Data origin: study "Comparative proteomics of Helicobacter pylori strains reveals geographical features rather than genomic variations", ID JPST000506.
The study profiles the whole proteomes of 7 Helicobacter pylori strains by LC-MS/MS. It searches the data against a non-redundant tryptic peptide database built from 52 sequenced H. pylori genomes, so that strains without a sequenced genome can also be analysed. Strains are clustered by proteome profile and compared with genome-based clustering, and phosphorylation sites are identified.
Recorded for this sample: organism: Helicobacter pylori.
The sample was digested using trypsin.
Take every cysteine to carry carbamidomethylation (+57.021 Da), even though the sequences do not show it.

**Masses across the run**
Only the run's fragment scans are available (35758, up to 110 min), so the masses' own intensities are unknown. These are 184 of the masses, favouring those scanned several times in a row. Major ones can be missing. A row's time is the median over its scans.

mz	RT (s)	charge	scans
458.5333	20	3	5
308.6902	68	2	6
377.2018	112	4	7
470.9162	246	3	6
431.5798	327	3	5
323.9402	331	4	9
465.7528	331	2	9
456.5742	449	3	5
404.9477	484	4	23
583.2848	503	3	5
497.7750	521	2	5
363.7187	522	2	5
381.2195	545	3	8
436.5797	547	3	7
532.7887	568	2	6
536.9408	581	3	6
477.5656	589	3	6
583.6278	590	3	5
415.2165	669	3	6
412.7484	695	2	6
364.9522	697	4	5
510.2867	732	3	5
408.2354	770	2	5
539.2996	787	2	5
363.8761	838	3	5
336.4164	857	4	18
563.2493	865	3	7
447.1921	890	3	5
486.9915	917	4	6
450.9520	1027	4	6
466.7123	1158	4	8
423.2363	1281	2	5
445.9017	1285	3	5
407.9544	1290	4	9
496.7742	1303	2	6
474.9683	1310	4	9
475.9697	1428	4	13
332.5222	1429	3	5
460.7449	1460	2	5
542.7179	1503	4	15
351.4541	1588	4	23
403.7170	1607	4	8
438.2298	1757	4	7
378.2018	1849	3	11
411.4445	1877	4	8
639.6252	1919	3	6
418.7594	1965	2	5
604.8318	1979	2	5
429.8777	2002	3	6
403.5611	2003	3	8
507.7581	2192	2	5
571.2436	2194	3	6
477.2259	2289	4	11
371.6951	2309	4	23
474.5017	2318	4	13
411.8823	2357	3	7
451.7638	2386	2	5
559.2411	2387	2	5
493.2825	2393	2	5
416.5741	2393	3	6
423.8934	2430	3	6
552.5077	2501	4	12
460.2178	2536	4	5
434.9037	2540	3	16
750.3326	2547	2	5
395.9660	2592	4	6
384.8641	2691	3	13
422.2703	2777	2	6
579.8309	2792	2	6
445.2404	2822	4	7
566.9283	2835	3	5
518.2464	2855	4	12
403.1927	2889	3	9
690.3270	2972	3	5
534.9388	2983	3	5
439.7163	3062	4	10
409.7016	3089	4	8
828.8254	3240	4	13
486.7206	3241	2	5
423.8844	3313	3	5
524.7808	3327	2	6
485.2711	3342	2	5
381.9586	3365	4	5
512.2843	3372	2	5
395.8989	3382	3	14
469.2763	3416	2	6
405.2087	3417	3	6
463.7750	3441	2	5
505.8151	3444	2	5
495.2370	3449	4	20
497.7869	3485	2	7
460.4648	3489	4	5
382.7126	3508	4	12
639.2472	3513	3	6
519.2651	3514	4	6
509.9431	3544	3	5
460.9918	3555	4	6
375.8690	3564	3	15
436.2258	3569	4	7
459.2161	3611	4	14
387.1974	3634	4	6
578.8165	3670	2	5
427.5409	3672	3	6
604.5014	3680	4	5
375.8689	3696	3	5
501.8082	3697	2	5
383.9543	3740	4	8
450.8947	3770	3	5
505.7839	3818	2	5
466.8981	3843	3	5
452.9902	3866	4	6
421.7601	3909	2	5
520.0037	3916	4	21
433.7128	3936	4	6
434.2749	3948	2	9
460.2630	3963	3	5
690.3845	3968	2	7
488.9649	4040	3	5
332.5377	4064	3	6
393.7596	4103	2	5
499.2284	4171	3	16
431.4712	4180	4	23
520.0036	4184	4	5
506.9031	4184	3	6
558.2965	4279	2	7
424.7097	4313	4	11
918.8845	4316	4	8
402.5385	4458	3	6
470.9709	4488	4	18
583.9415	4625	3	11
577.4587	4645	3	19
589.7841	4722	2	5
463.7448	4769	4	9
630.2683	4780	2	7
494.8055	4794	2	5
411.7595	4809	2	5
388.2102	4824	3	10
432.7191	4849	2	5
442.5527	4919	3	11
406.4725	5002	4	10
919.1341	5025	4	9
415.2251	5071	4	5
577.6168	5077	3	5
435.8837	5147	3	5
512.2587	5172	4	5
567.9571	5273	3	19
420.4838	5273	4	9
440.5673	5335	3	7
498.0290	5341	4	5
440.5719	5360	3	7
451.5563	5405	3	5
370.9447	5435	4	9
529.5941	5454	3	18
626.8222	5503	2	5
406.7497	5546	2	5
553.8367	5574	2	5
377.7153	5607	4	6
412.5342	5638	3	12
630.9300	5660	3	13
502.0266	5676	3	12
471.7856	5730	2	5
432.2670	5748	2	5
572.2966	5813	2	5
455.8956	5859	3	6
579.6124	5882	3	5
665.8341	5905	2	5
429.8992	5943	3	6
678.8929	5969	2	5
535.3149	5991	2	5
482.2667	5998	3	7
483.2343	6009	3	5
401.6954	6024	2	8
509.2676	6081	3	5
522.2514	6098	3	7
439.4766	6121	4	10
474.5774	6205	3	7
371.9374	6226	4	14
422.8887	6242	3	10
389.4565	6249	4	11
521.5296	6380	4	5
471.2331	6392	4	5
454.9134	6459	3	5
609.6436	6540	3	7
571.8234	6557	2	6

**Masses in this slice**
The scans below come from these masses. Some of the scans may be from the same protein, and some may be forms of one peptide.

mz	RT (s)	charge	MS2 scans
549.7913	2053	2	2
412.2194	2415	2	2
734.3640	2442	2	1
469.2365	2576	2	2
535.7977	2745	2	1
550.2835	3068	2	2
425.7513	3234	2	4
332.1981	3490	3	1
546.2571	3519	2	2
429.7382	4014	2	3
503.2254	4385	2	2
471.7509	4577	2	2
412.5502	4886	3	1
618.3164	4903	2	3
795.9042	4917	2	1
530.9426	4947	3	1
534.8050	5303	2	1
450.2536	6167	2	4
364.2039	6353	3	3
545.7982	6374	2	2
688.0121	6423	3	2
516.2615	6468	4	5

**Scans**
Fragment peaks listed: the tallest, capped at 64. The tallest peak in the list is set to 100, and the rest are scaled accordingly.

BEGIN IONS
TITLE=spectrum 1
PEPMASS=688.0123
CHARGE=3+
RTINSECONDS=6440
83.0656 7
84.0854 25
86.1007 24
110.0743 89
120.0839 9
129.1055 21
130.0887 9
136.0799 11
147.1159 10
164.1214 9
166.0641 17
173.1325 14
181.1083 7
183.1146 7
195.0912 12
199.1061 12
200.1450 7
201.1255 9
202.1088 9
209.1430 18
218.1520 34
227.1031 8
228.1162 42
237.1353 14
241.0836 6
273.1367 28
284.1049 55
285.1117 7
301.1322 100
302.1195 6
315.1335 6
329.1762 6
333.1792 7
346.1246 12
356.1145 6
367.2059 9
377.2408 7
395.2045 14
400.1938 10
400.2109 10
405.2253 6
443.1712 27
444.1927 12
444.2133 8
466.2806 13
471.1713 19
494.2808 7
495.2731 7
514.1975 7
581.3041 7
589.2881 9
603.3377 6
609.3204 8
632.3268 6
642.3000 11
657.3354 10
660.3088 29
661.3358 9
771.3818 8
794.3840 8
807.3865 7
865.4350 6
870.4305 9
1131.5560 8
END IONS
Ions assigned: y(2) +AK at 218.1520 | y(3) +D at 333.1792 | y(6) +PTE at 660.3088 | y(7) +F at 807.3865 | y(11) at 1131.5560 | b(2) +YH at 301.1322 | b(3) +V at 400.1938 | b(6) +SGL at 657.3354 | b(6)^2+ at 329.1762 | b(7) +H at 794.3840 | b(16)^2+ at 865.4350 | y(1)-NH3 at 130.0887 | y(2)-NH3 at 201.1255 | y(4)-H2O at 444.2133 | y(6)-H2O at 642.3000 | a(2) at 273.1367 | internal TED at 346.1246 | internal SGLH at 395.2045 | internal HGPI at 405.2253
Shortlist: {"YHVSGLHHGPIGFPTEDAK": 0.99}
From: 2-oxoglutarate synthase subunit alpha (HGK51_02895, A0ABD7CBN9)

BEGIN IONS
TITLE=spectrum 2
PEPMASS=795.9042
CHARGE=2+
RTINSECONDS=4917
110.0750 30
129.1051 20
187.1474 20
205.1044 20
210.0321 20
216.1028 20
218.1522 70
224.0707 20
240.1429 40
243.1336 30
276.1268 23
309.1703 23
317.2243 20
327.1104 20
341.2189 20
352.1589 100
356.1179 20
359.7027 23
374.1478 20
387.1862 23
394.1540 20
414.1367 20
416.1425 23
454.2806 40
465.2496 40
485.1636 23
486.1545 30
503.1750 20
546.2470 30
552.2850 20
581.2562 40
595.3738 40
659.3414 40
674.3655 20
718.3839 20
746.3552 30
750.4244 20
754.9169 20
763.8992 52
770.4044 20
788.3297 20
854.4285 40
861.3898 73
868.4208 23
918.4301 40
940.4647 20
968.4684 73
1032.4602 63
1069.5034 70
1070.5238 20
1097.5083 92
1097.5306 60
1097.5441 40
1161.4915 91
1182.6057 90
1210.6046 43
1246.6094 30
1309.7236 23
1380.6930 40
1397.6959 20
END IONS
Ions assigned: y(2) +AK at 218.1522 | y(3) +V at 317.2243 | b(5) at 659.3414 | b(7) +SD at 861.3898 | b(8) +G at 918.4301 | b(9) +N at 1032.4602 | b(10) +E at 1161.4915 | b(10)^2+ at 581.2562 | b(2)-CH4SO at 240.1429 | b(8)-CH4SO at 854.4285 | b(9)-CH4SO at 968.4684 | b(10)-CH4SO at 1097.5083 | b(13)-CH4SO at 1380.6930
Shortlist: {"M[+15.9949]REIISDGNELVAK": 0.90}
From: 2-oxoglutarate synthase subunit alpha (HGK51_02895, A0ABD7CBN9)

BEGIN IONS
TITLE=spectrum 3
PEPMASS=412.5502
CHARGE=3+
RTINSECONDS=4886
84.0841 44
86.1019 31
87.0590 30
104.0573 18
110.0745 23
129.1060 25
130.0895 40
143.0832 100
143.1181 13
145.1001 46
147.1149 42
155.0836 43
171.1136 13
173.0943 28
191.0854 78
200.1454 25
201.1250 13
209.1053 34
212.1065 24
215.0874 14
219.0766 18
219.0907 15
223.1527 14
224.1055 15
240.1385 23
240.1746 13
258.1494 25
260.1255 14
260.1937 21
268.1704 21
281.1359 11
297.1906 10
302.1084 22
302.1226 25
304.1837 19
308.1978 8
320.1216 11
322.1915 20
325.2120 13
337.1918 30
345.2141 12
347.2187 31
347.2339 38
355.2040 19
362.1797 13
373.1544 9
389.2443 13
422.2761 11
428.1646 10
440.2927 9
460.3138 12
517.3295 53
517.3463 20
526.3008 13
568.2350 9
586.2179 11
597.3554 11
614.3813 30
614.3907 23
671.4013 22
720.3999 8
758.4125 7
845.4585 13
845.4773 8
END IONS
Ions assigned: y(1) +K at 147.1149 | y(2) +L at 260.1937 | y(3) +S at 347.2339 | y(4) +I at 460.3138 | y(5) +G at 517.3295 | y(6) +P at 614.3907 | y(7) +G at 671.4013 | y(9) +SS at 845.4773 | b(2) +SM at 219.0766 | b(3) +T at 320.1216 | y(6)-NH3 at 597.3554 | b(3)-H2O at 302.1226 | b(4)-H2O at 373.1544 | a(2) at 191.0854 | internal TAS at 260.1255
Shortlist: {"SMTASSGPGISLK": 0.99}
From: 2-oxoglutarate synthase subunit alpha (HGK51_02895, A0ABD7CBN9)

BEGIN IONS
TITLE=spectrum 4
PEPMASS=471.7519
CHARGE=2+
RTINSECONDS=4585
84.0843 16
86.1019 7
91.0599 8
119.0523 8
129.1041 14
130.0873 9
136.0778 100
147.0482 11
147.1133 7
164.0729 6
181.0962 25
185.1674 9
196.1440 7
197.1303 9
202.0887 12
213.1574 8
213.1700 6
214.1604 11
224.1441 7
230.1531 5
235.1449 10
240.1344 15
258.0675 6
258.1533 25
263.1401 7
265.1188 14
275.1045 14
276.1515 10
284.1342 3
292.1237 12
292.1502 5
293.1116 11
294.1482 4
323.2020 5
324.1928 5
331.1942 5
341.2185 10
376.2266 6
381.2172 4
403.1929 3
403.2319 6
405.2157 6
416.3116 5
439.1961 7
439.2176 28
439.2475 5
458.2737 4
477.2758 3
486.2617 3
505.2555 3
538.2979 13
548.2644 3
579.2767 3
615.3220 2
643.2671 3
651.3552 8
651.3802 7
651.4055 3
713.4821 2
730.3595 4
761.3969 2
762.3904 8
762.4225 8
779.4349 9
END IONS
Ions assigned: y(1) +K at 147.1133 | y(2) +E at 276.1515 | y(3) +Y at 439.2176 | y(5) +LV at 651.3802 | y(6) +Q at 779.4349 | b(2) +YQ at 292.1237 | b(3) +L at 405.2157 | y(1)-H2O at 129.1041 | y(1)-NH3 at 130.0873 | y(6)-NH3 at 762.3904 | y(6)-H2O^2+ at 381.2172 | b(2)-NH3 at 275.1045 | b(4)-H2O at 486.2617 | internal QLV at 341.2185 | internal LVY at 376.2266 | imm. Y at 136.0778
Shortlist: {"YQLVYEK": 0.99}
From: DUF5644 domain-containing protein (F7218_01720, A0A7K1NYY0)

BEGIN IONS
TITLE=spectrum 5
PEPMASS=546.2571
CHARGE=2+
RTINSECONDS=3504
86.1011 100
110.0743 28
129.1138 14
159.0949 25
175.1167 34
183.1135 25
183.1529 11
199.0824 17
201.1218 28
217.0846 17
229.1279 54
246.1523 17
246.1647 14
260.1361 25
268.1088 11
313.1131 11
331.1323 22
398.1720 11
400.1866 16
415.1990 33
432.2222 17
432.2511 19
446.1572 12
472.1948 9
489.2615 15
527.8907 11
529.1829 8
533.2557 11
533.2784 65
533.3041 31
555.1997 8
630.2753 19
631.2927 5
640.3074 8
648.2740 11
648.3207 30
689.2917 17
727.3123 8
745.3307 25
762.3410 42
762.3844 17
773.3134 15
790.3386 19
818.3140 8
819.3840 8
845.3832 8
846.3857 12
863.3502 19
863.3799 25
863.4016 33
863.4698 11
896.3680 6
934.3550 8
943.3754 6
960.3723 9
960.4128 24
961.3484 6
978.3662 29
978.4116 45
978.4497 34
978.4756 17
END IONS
Ions assigned: y(1) +R at 175.1167 | y(2) +A at 246.1523 | y(3) +W at 432.2222 | y(4) +T at 533.2784 | y(6) +ND at 762.3410 | y(7) +T at 863.4016 | y(8) +D at 978.4116 | y(2)-NH3 at 229.1279 | y(3)-NH3 at 415.1990 | y(6)-NH3 at 745.3307 | y(7)-H2O at 845.3832 | y(8)-H2O at 960.4128 | a(2) at 201.1218
Shortlist: {"IDTNDTWAR": 0.99}
From: Agmatine/peptidylarginine deiminase (HG562_00245, A0AAE7P5M7)

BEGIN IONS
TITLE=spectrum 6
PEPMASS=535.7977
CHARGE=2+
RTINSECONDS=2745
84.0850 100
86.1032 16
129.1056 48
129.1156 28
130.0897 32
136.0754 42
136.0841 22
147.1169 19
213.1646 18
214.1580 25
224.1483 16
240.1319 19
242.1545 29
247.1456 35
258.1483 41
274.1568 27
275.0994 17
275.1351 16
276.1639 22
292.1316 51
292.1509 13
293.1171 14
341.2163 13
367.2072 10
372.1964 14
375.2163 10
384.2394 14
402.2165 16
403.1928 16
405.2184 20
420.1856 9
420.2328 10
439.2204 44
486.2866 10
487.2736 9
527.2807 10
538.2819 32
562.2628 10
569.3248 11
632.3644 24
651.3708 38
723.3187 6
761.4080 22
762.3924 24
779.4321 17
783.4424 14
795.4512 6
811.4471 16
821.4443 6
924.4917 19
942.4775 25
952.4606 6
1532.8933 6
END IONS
Relative to scan 4, this peptide measures about 128.09 Da heavier. The peaks in common include that scan's y(3), y(5) and y(6).
Ions assigned: y(3) +YEK at 439.2204 | y(4) +V at 538.2819 | y(5) +L at 651.3708 | y(6) +Q at 779.4321 | y(7) +Y at 942.4775 | b(5) at 632.3644 | b(6) +Y at 795.4512 | b(7) +E at 924.4917 | y(2)-H2O at 258.1483 | y(6)-H2O at 761.4080 | y(6)-NH3 at 762.3924 | b(2)-H2O at 274.1568 | b(2)-NH3 at 275.1351 | b(3)-H2O at 402.2165 | b(3)-NH3 at 403.1928 | precursor-NH3^2+ at 527.2807 | internal QLV at 341.2163 | imm. Y at 136.0754
Shortlist: {"KYQLVYEK": 0.99}
From: DUF5644 domain-containing protein (F7218_01720, A0A7K1NYY0)

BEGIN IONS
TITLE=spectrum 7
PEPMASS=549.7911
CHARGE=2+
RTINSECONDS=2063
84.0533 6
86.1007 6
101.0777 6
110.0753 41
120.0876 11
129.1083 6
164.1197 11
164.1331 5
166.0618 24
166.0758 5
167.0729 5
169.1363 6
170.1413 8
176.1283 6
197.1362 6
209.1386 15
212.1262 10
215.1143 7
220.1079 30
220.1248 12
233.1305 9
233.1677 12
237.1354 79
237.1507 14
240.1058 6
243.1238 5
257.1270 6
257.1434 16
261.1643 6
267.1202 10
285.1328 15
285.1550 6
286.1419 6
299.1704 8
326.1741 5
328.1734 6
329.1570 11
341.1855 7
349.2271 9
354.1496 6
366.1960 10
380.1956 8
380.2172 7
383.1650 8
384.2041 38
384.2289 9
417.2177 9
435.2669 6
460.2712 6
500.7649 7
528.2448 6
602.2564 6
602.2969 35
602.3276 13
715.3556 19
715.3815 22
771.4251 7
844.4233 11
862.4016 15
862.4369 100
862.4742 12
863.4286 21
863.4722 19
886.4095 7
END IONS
Ions assigned: y(4) at 417.2177 | y(6) +GQ at 602.2969 | y(7) +L at 715.3815 | y(8) +F at 862.4369 | b(2) +VH at 237.1354 | b(3) +F at 384.2041 | y(2)-NH3 at 215.1143 | y(3)-H2O at 328.1734 | y(3)-NH3 at 329.1570 | y(5)-NH3 at 528.2448 | b(3)-H2O at 366.1960 | a(2) at 209.1386 | internal LGQ at 299.1704
Shortlist: {"VHFLGQANGR": 0.90}
From: 2-oxoglutarate synthase subunit alpha (HGK51_02895, A0ABD7CBN9)

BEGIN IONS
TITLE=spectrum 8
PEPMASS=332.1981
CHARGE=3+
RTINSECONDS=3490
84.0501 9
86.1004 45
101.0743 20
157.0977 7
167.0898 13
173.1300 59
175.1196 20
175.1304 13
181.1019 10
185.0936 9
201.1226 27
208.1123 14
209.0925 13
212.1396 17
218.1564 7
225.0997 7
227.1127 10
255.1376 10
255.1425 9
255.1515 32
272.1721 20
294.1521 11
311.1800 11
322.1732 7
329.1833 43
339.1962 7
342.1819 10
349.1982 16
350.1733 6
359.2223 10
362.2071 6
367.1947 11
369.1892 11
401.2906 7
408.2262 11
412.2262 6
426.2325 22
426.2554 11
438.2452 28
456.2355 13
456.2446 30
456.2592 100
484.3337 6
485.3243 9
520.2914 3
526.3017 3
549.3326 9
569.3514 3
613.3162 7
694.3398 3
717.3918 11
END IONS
Ions assigned: y(1) +R at 175.1196 | y(2) +P at 272.1721 | y(4) +PS at 456.2592 | y(5) +L at 569.3514 | b(2) +SI at 201.1226 | b(3) +Q at 329.1833 | b(4) +P at 426.2325 | y(2)-NH3 at 255.1425 | y(3)-NH3 at 342.1819 | y(4)-H2O at 438.2452 | b(4)-H2O at 408.2262 | a(2) at 173.1300 | internal PS-CO at 157.0977 | internal PS at 185.0936
Shortlist: {"SIQPLPSPR": 0.99}
From: Lipoprotein (DD776_04525, A0A2A6Z654)

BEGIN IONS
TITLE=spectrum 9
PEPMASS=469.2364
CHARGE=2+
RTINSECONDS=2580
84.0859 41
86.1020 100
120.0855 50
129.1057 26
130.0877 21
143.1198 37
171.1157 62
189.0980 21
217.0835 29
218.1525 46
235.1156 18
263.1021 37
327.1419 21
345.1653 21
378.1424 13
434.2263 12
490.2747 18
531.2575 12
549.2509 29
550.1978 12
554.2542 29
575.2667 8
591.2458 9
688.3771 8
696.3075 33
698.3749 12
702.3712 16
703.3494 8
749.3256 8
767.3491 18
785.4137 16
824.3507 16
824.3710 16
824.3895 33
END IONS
Ions assigned: y(2) +AK at 218.1525 | y(4) +TD at 434.2263 | y(5) +D at 549.2509 | y(6) +F at 696.3075 | y(7) +A at 767.3491 | y(8) +G at 824.3710 | b(2) +IG at 171.1157 | y(1)-NH3 at 130.0877 | a(2) at 143.1198
Shortlist: {"IGAFDTDAK": 0.99}
From: 1-acyl-sn-glycerol-3-phosphate acyltransferase (A0A6F8EHJ9)

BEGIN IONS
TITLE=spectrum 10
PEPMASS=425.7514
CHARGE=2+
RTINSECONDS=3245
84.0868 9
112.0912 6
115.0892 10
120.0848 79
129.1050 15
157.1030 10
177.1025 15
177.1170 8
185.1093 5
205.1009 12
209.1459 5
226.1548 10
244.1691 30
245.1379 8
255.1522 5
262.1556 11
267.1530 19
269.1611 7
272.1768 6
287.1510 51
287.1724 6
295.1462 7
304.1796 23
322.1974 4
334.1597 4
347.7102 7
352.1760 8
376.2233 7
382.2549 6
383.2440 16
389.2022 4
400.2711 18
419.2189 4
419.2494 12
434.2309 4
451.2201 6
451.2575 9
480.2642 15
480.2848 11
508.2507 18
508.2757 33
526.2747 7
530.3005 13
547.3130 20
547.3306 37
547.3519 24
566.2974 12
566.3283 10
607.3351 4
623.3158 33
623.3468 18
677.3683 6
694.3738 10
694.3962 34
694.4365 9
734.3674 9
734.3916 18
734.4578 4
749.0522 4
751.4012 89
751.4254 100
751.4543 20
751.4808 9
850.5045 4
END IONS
Ions assigned: y(2) +PK at 244.1691 | y(3) +R at 400.2711 | y(4) +F at 547.3306 | y(5) +F at 694.3962 | y(5)^2+ at 347.7102 | y(6) +G at 751.4254 | y(6)^2+ at 376.2233 | b(5) at 607.3351 | y(2)-H2O at 226.1548 | y(3)-NH3 at 383.2440 | y(4)-NH3 at 530.3005 | y(5)-NH3 at 677.3683 | y(6)-NH3 at 734.3916 | a(2) at 129.1050
Shortlist: {"VGFFRPK": 0.98}
From: 2-oxoglutarate synthase subunit alpha (HGK51_02895, A0ABD7CBN9)

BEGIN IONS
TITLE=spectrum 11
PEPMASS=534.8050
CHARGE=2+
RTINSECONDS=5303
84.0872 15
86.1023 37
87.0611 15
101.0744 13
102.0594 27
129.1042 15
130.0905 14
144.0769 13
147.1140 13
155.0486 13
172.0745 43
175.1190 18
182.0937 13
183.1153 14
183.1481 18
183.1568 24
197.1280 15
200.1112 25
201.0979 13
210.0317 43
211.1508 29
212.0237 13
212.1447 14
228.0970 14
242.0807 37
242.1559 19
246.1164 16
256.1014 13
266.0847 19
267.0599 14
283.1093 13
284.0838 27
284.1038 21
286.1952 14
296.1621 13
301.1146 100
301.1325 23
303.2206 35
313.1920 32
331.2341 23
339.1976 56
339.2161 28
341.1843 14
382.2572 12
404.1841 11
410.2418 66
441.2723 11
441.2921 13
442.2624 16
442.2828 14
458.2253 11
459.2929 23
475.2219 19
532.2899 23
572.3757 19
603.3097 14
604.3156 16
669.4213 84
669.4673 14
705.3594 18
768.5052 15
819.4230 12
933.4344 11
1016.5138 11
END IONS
Ions assigned: y(1) +K at 147.1140 | y(3) +AL at 331.2341 | y(4) +Q at 459.2929 | y(5) +I at 572.3757 | y(6) +P at 669.4213 | y(7) +V at 768.5052 | b(2) +NG at 172.0745 | b(3) +E at 301.1146 | y(4)-NH3 at 442.2624 | b(3)-H2O at 283.1093 | b(3)-NH3 at 284.0838 | a(2) at 144.0769 | internal PIQA at 410.2418
Shortlist: {"NGEVPIQALK": 0.99}
From: Uncharacterized protein (BB468_05265, A0AB36S3E6)

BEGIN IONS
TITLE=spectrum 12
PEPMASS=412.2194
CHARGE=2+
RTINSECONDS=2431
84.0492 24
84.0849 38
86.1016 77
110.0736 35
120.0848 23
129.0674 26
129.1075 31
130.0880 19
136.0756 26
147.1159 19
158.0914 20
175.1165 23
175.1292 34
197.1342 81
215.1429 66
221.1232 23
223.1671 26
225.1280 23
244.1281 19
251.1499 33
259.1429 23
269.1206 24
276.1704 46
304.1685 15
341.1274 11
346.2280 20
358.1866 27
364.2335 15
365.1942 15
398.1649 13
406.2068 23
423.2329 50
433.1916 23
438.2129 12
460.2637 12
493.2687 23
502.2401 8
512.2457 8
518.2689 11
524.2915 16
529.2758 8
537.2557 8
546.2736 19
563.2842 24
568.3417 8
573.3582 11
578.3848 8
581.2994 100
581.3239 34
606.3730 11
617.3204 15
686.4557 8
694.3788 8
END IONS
Ions assigned: y(1) +R at 175.1165 | y(2) +T at 276.1704 | y(3) +F at 423.2329 | y(4) +T at 524.2915 | y(5) +G at 581.2994 | y(6) +I at 694.3788 | y(1)-NH3 at 158.0914 | y(2)-NH3 at 259.1429 | y(3)-NH3 at 406.2068 | y(5)-H2O at 563.2842 | a(2) at 215.1429
Shortlist: {"EIGTFTR": 0.99}
From: Signal peptide peptidase SppA (sppA, A0AAW9KAS4)

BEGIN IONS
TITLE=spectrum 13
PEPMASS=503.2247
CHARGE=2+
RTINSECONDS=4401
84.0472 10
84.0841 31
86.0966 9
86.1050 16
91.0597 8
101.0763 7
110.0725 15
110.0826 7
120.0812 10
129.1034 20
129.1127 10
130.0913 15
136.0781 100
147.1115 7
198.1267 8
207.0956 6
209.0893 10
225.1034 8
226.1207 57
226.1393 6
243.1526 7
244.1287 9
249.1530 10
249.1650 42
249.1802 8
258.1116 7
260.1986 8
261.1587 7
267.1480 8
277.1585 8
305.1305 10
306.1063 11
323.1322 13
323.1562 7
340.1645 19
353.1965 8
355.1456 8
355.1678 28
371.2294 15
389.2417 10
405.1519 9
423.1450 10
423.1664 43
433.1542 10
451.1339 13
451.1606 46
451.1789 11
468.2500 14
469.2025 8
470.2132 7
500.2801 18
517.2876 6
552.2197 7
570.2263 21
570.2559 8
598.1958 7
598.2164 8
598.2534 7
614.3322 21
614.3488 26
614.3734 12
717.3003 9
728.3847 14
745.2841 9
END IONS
Ions assigned: y(1) +K at 147.1115 | y(2) +N at 261.1587 | b(4) at 451.1606 | b(5) +F at 598.2164 | b(6) +F at 745.2841 | y(2)-NH3 at 244.1287 | b(4)-H2O at 433.1542 | a(5) at 570.2263 | imm. H at 110.0725 | imm. F at 120.0812
Shortlist: {"[-17.0265]-QSDHFFNK": 0.90}
From: DUF5644 domain-containing protein (F7218_01720, A0A7K1NYY0)

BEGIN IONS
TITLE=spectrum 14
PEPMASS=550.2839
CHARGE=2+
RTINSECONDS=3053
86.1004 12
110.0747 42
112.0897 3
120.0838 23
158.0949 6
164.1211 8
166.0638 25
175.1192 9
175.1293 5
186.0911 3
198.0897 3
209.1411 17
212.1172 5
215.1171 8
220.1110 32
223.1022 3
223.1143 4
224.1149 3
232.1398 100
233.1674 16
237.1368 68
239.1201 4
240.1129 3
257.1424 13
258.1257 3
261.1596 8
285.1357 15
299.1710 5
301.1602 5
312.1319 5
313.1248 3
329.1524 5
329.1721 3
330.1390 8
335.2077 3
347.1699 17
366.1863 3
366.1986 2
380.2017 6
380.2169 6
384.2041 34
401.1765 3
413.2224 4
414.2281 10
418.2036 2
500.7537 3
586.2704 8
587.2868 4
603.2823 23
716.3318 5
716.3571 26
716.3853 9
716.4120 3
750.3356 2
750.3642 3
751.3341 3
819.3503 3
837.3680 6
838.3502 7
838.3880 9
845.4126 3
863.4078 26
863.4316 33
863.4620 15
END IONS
Against scan 7, this peptide measures about 0.99 Da heavier. Recurring here: that scan's b(2) and b(3). Shifted by that mass: that scan's y(4) to 418.2036, y(6) to 603.2823, y(7) to 716.3571, y(8) to 863.4316.
Ions assigned: y(1) +R at 175.1192 | y(2) +G at 232.1398 | y(3) +N[+0.9840] at 347.1699 | y(4) +A at 418.2036 | y(6) +GQ at 603.2823 | y(7) +L at 716.3571 | y(8) +F at 863.4316 | y(9)^2+ +H at 500.7537 | b(2) +VH at 237.1368 | b(3) +F at 384.2041 | y(1)-NH3 at 158.0949 | y(2)-NH3 at 215.1171 | y(3)-NH3 at 330.1390 | y(4)-NH3 at 401.1765 | b(3)-H2O at 366.1863 | a(2) at 209.1411 | internal FL at 261.1596 | internal HF at 285.1357 | internal LGQ at 299.1710
Shortlist: {"VHFLGQAN[+0.9840]GR": 0.99}
From: 2-oxoglutarate synthase subunit alpha (HGK51_02895, A0ABD7CBN9)

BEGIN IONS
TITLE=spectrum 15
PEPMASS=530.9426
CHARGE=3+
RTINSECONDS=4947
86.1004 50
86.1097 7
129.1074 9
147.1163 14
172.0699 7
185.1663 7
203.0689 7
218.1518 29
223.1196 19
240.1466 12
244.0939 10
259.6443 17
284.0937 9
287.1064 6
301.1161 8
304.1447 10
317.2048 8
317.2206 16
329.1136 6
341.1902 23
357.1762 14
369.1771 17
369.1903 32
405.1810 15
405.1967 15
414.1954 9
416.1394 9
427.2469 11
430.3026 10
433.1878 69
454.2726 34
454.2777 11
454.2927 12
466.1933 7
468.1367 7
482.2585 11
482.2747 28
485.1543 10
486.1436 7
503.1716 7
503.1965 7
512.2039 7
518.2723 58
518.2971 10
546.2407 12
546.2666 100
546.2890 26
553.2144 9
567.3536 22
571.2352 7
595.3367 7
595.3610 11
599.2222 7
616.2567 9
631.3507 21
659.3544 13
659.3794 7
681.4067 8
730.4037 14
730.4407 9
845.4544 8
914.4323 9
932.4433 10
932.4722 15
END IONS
The same neutral mass as scan 2, at another charge and at about the same time. Recurring here: that scan's b(5), y(2) and y(3).
Ions assigned: y(2) +AK at 218.1518 | y(3) +V at 317.2206 | y(4) +L at 430.3026 | y(7) +GNE at 730.4037 | y(9) +SD at 932.4722 | b(2) +M[+15.9949]R at 304.1447 | b(3) +E at 433.1878 | b(4) +I at 546.2666 | b(5) +I at 659.3544 | b(2)-CH4SO at 240.1466 | b(3)-CH4SO at 369.1903 | b(4)-CH4SO at 482.2747 | b(5)-CH4SO at 595.3610 | a(3) at 405.1967 | internal GNE at 301.1161 | internal NEL at 357.1762 | internal DGNE at 416.1394
Shortlist: {"M[+15.9949]REIISDGNELVAK": 0.99}
From: 2-oxoglutarate synthase subunit alpha (HGK51_02895, A0ABD7CBN9)

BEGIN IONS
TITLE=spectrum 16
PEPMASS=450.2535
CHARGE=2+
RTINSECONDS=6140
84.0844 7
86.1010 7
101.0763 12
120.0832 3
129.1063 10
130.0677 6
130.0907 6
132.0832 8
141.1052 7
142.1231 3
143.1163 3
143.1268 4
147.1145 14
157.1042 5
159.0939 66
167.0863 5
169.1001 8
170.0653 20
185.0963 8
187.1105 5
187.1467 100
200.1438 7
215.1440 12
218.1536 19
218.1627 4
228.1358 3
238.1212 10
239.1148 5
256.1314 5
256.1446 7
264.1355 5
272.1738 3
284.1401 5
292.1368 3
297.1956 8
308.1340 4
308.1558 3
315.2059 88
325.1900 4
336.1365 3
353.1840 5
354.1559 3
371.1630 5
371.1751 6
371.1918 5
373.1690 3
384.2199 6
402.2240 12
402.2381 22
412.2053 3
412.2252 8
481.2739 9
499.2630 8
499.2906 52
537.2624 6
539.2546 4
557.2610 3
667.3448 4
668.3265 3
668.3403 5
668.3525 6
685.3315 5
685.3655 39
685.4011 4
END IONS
Ions assigned: y(1) +K at 147.1145 | y(2) +A at 218.1536 | y(3) +P at 315.2059 | y(4) +S at 402.2381 | y(5) +P at 499.2906 | y(6) +W at 685.3655 | b(2) +TL at 215.1440 | y(3)-H2O at 297.1956 | y(5)-H2O at 481.2739 | y(6)-NH3 at 668.3403 | a(2) at 187.1467 | internal PA-CO at 141.1052 | internal PA at 169.1001 | internal SPA-H2O at 238.1212 | internal SPA at 256.1314 | internal WP-CO at 256.1446 | internal WP at 284.1401 | internal PSPA at 353.1840 | internal WPS at 371.1751 | imm. W at 159.0939
Shortlist: {"TLWPSPAK": 0.99}
From: 2-oxoglutarate synthase subunit alpha (HGK51_02895, A0ABD7CBN9)

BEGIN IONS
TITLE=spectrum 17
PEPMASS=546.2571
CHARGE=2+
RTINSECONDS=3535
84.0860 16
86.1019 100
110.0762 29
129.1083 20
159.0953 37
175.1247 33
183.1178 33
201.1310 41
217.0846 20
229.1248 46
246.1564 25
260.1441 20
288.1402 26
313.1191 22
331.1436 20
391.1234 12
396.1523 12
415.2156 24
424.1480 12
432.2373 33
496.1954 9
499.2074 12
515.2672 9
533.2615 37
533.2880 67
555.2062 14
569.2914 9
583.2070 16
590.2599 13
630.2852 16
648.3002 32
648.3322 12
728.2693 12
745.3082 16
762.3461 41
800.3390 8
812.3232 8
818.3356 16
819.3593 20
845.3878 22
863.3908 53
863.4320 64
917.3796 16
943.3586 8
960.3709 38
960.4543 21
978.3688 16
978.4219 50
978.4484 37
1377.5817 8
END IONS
Same precursor as scan 5. Shared peaks include that scan's y(2), y(4), y(6), y(7) and y(8).
Ions assigned: y(2) +AR at 246.1564 | y(3) +W at 432.2373 | y(4) +T at 533.2880 | y(5) +D at 648.3002 | y(6) +N at 762.3461 | y(7) +T at 863.3908 | y(8) +D at 978.4219 | b(8) at 917.3796 | y(2)-NH3 at 229.1248 | y(3)-NH3 at 415.2156 | y(4)-H2O at 515.2672 | y(5)-H2O at 630.2852 | y(6)-NH3 at 745.3082 | y(7)-H2O at 845.3878
Shortlist: {"IDTNDTWAR": 0.99}
From: Agmatine/peptidylarginine deiminase (HG562_00245, A0AAE7P5M7)

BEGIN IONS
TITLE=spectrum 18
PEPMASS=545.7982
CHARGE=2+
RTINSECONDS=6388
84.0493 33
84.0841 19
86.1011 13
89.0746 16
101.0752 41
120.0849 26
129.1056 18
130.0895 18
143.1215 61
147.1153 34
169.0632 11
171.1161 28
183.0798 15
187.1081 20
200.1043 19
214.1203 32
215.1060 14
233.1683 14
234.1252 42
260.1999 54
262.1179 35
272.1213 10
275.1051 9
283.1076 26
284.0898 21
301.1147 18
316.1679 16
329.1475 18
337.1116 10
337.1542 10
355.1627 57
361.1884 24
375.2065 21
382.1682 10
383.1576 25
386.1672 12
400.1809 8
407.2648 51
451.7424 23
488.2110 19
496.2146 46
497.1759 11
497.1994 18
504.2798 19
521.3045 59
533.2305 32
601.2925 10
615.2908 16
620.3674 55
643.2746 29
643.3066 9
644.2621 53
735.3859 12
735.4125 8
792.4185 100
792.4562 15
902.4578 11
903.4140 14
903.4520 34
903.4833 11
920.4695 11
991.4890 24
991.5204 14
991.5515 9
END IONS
Ions assigned: y(1) +K at 147.1153 | y(2) +L at 260.1999 | y(3) +F at 407.2648 | y(4) +N at 521.3045 | y(5) +V at 620.3674 | y(6) +D at 735.4125 | y(7) +G at 792.4185 | y(8) +Q at 920.4695 | y(9) +A at 991.5204 | b(2) +VA at 171.1161 | y(4)-NH3 at 504.2798 | y(8)-H2O at 902.4578 | y(8)-NH3 at 903.4520 | y(8)-H2O^2+ at 451.7424 | internal GDV at 272.1213 | internal QGD at 301.1147 | internal DVN at 329.1475 | internal VNF at 361.1884 | internal GDVN at 386.1672 | internal QGDV at 400.1809
Shortlist: {"VAQGDVNFLK": 0.99}
From: 2-oxoglutarate synthase subunit alpha (HGK51_02895, A0ABD7CBN9)

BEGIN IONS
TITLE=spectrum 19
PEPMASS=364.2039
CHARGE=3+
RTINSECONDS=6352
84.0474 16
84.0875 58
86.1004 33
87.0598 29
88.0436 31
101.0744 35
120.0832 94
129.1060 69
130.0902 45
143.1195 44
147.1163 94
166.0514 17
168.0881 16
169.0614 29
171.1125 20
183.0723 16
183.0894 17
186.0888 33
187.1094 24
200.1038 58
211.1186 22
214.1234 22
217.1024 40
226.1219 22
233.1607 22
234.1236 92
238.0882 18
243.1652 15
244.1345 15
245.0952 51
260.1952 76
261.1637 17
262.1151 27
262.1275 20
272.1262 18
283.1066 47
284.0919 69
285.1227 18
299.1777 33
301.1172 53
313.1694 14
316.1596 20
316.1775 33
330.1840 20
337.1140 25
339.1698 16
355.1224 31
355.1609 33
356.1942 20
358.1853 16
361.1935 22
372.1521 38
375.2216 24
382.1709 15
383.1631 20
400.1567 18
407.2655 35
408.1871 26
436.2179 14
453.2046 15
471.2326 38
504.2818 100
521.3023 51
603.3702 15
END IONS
The same neutral mass as scan 18, at another charge. Shared peaks include that scan's b(2), y(2), y(3) and y(4).
Ions assigned: y(2) +LK at 260.1952 | y(3) +F at 407.2655 | y(4) +N at 521.3023 | b(2) +VA at 171.1125 | b(4) +QG at 356.1942 | y(4)-NH3 at 504.2818 | b(4)-NH3 at 339.1698 | b(5)-H2O at 453.2046 | a(2) at 143.1195 | internal GDV at 272.1262 | internal AQGD at 372.1521 | imm. F at 120.0832
Shortlist: {"VAQGDVNFLK": 0.99}
From: 2-oxoglutarate synthase subunit alpha (HGK51_02895, A0ABD7CBN9)

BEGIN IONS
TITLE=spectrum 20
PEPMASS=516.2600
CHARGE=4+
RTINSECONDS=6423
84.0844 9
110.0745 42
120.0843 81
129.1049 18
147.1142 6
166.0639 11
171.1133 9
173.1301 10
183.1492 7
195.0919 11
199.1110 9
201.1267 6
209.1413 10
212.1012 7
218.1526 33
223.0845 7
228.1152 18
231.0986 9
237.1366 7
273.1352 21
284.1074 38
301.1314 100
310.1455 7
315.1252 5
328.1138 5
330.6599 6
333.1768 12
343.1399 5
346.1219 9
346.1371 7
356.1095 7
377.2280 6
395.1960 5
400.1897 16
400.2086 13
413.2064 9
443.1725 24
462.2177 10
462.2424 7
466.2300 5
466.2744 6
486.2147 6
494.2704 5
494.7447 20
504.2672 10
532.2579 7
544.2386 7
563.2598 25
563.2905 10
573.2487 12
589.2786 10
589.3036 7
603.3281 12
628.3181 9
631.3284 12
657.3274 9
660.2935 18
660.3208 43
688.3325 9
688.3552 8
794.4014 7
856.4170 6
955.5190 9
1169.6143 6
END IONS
Same neutral mass as scan 1, in a different charge state and at about the same time. Shared peaks include scan 1's b(2), b(6), b(7), y(2), y(3) and y(6).
Ions assigned: y(1) +K at 147.1142 | y(2) +A at 218.1526 | y(3) +D at 333.1768 | y(4) +E at 462.2177 | y(5) +T at 563.2598 | y(6) +P at 660.3208 | y(6)^2+ at 330.6599 | b(2) +YH at 301.1314 | b(6) at 657.3274 | b(7) +H at 794.4014 | b(8)^2+ +H at 466.2300 | b(9)^2+ +G at 494.7447 | b(11)^3+ +PI at 400.2086 | b(12)^2+ +G at 628.3181 | y(2)-NH3 at 201.1267 | y(7)-H2O^2+ at 395.1960 | b(16)-H2O^2+ at 856.4170 | a(2) at 273.1352 | internal TED-H2O at 328.1138 | internal TED at 346.1219
Shortlist: {"YHVSGLHHGPIGFPTEDAK": 0.99}
From: 2-oxoglutarate synthase subunit alpha (HGK51_02895, A0ABD7CBN9)

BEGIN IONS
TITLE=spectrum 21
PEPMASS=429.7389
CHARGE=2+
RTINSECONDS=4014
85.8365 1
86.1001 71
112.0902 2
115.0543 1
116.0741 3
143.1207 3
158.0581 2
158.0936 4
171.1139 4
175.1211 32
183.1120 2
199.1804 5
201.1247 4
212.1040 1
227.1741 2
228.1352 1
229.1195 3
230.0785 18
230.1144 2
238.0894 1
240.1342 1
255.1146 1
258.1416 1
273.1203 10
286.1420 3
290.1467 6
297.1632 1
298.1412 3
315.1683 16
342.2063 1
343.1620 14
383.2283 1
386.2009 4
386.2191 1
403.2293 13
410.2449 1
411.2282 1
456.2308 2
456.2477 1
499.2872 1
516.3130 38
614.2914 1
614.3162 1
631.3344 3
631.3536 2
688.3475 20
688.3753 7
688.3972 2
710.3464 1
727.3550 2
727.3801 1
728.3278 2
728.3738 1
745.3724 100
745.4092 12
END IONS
Ions assigned: y(1) +R at 175.1211 | y(2) +D at 290.1467 | y(3) +I at 403.2293 | y(4) +L at 516.3130 | y(5) +D at 631.3344 | y(6) +G at 688.3753 | y(7) +G at 745.3724 | b(2) +IG at 171.1139 | b(3) +G at 228.1352 | b(4) +D at 343.1620 | b(5) +L at 456.2477 | y(1)-NH3 at 158.0936 | y(2)-NH3 at 273.1203 | y(3)-NH3 at 386.2009 | y(4)-NH3 at 499.2872 | y(5)-NH3 at 614.3162 | y(7)-H2O at 727.3801 | a(2) at 143.1207 | a(4) at 315.1683 | internal LI-CO at 199.1804 | internal DL-CO at 201.1247 | internal LI at 227.1741 | internal DL at 229.1195 | internal GGD at 230.0785 | internal GDL at 286.1420 | internal DLI at 342.2063
Shortlist: {"IGGDLIDR": 0.99}
From: 2-oxoglutarate synthase subunit alpha (HGK51_02895, A0ABD7CBN9)

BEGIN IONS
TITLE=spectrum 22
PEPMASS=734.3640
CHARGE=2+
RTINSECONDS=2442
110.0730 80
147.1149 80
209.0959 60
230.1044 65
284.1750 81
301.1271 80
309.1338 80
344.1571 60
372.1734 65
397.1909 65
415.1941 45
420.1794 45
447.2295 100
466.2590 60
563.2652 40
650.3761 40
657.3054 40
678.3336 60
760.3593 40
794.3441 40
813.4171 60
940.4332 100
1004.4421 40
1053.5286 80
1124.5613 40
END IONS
Ions assigned: y(1) +K at 147.1149 | y(2) +H at 284.1750 | y(3) +Y at 447.2295 | y(9) at 1053.5286 | b(3) +NTQ at 344.1571 | b(4) +A at 415.1941 | b(8) at 813.4171 | b(4)-H2O at 397.1909 | imm. H at 110.0730
Shortlist: {"NTQALGLDAHYHK": 0.95}
From: a variant or close relative of DUF5644 domain-containing protein (F7218_01720, A0A7K1NYY0)

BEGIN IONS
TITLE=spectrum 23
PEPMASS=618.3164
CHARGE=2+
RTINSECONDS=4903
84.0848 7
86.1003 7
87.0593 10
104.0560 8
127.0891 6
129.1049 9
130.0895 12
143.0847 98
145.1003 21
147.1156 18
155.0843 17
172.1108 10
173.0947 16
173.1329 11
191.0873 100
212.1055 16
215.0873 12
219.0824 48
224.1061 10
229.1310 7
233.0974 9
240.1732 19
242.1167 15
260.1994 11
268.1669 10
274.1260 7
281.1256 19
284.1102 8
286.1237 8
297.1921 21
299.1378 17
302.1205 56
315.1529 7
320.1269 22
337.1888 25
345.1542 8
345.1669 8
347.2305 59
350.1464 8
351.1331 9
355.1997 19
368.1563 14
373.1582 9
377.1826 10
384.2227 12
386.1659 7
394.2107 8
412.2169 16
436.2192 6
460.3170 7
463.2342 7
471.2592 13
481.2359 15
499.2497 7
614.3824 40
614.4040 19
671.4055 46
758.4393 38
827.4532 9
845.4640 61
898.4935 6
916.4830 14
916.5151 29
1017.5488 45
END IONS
The same neutral mass as scan 3, in a different charge state and at about the same time. The peaks in common include that scan's b(3), y(1), y(2), y(3), y(4), y(6), y(7) and y(9).
Ions assigned: y(1) +K at 147.1156 | y(2) +L at 260.1994 | y(3) +S at 347.2305 | y(4) +I at 460.3170 | y(6) +PG at 614.3824 | y(7) +G at 671.4055 | y(8) +S at 758.4393 | y(9) +S at 845.4640 | y(10) +A at 916.5151 | y(11) +T at 1017.5488 | b(2) +SM at 219.0824 | b(3) +T at 320.1269 | y(9)-H2O at 827.4532 | y(10)-H2O at 898.4935 | b(3)-H2O at 302.1205 | b(4)-H2O at 373.1582 | a(2) at 191.0873 | internal GPG at 212.1055 | internal MT-H2O at 215.0873 | internal MT at 233.0974 | internal PGI at 268.1669 | internal SGPG at 299.1378 | internal PGIS at 355.1997
Shortlist: {"SMTASSGPGISLK": 0.99}
From: 2-oxoglutarate synthase subunit alpha (HGK51_02895, A0ABD7CBN9)

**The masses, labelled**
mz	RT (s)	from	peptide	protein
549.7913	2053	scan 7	VHFLGQANGR	2-oxoglutarate synthase subunit alpha (A0ABD7CBN9)
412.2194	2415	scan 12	EIGTFTR	sppA
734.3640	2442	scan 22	NTQALGLDAHYHK	a variant or close relative of DUF5644 domain-containing protein (A0A7K1NYY0)
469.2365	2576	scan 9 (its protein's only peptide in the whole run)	IGAFDTDAK	1-acyl-sn-glycerol-3-phosphate acyltransferase (A0A6F8EHJ9) (rests on one peptide)
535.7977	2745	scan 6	KYQLVYEK	DUF5644 domain-containing protein (A0A7K1NYY0)
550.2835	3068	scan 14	VHFLGQAN[+0.9840]GR	2-oxoglutarate synthase subunit alpha (A0ABD7CBN9)
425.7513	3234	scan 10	VGFFRPK	2-oxoglutarate synthase subunit alpha (A0ABD7CBN9)
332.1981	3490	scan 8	SIQPLPSPR	Lipoprotein (A0A2A6Z654)
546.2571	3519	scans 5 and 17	IDTNDTWAR	Agmatine/peptidylarginine deiminase (A0AAE7P5M7)
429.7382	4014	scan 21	IGGDLIDR	2-oxoglutarate synthase subunit alpha (A0ABD7CBN9)
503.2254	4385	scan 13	[-17.0265]-QSDHFFNK	DUF5644 domain-containing protein (A0A7K1NYY0)
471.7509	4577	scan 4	YQLVYEK	DUF5644 domain-containing protein (A0A7K1NYY0)
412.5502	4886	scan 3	SMTASSGPGISLK	2-oxoglutarate synthase subunit alpha (A0ABD7CBN9)
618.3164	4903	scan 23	SMTASSGPGISLK	2-oxoglutarate synthase subunit alpha (A0ABD7CBN9)
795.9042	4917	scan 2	M[+15.9949]REIISDGNELVAK	2-oxoglutarate synthase subunit alpha (A0ABD7CBN9)
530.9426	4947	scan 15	M[+15.9949]REIISDGNELVAK	2-oxoglutarate synthase subunit alpha (A0ABD7CBN9)
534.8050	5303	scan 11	NGEVPIQALK	Uncharacterized protein (A0AB36S3E6)
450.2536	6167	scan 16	TLWPSPAK	2-oxoglutarate synthase subunit alpha (A0ABD7CBN9)
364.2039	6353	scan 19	VAQGDVNFLK	2-oxoglutarate synthase subunit alpha (A0ABD7CBN9)
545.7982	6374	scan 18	VAQGDVNFLK	2-oxoglutarate synthase subunit alpha (A0ABD7CBN9)
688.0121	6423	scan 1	YHVSGLHHGPIGFPTEDAK	2-oxoglutarate synthase subunit alpha (A0ABD7CBN9)
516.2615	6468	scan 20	YHVSGLHHGPIGFPTEDAK	2-oxoglutarate synthase subunit alpha (A0ABD7CBN9)

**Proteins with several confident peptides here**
- Scans 1, 2, 3, 7, 10, 14, 15, 16, 18, 19, 20, 21 and 23: 8 peptides of 2-oxoglutarate synthase subunit alpha (HGK51_02895, A0ABD7CBN9). These scans cover residues 1-14, 73-85, 117-126, 226-252, 304-318 and 352-361 of its 375 residues.
- Scans 4, 6, 13 and 22: 4 peptides of DUF5644 domain-containing protein (F7218_01720, A0A7K1NYY0) or of its close relatives.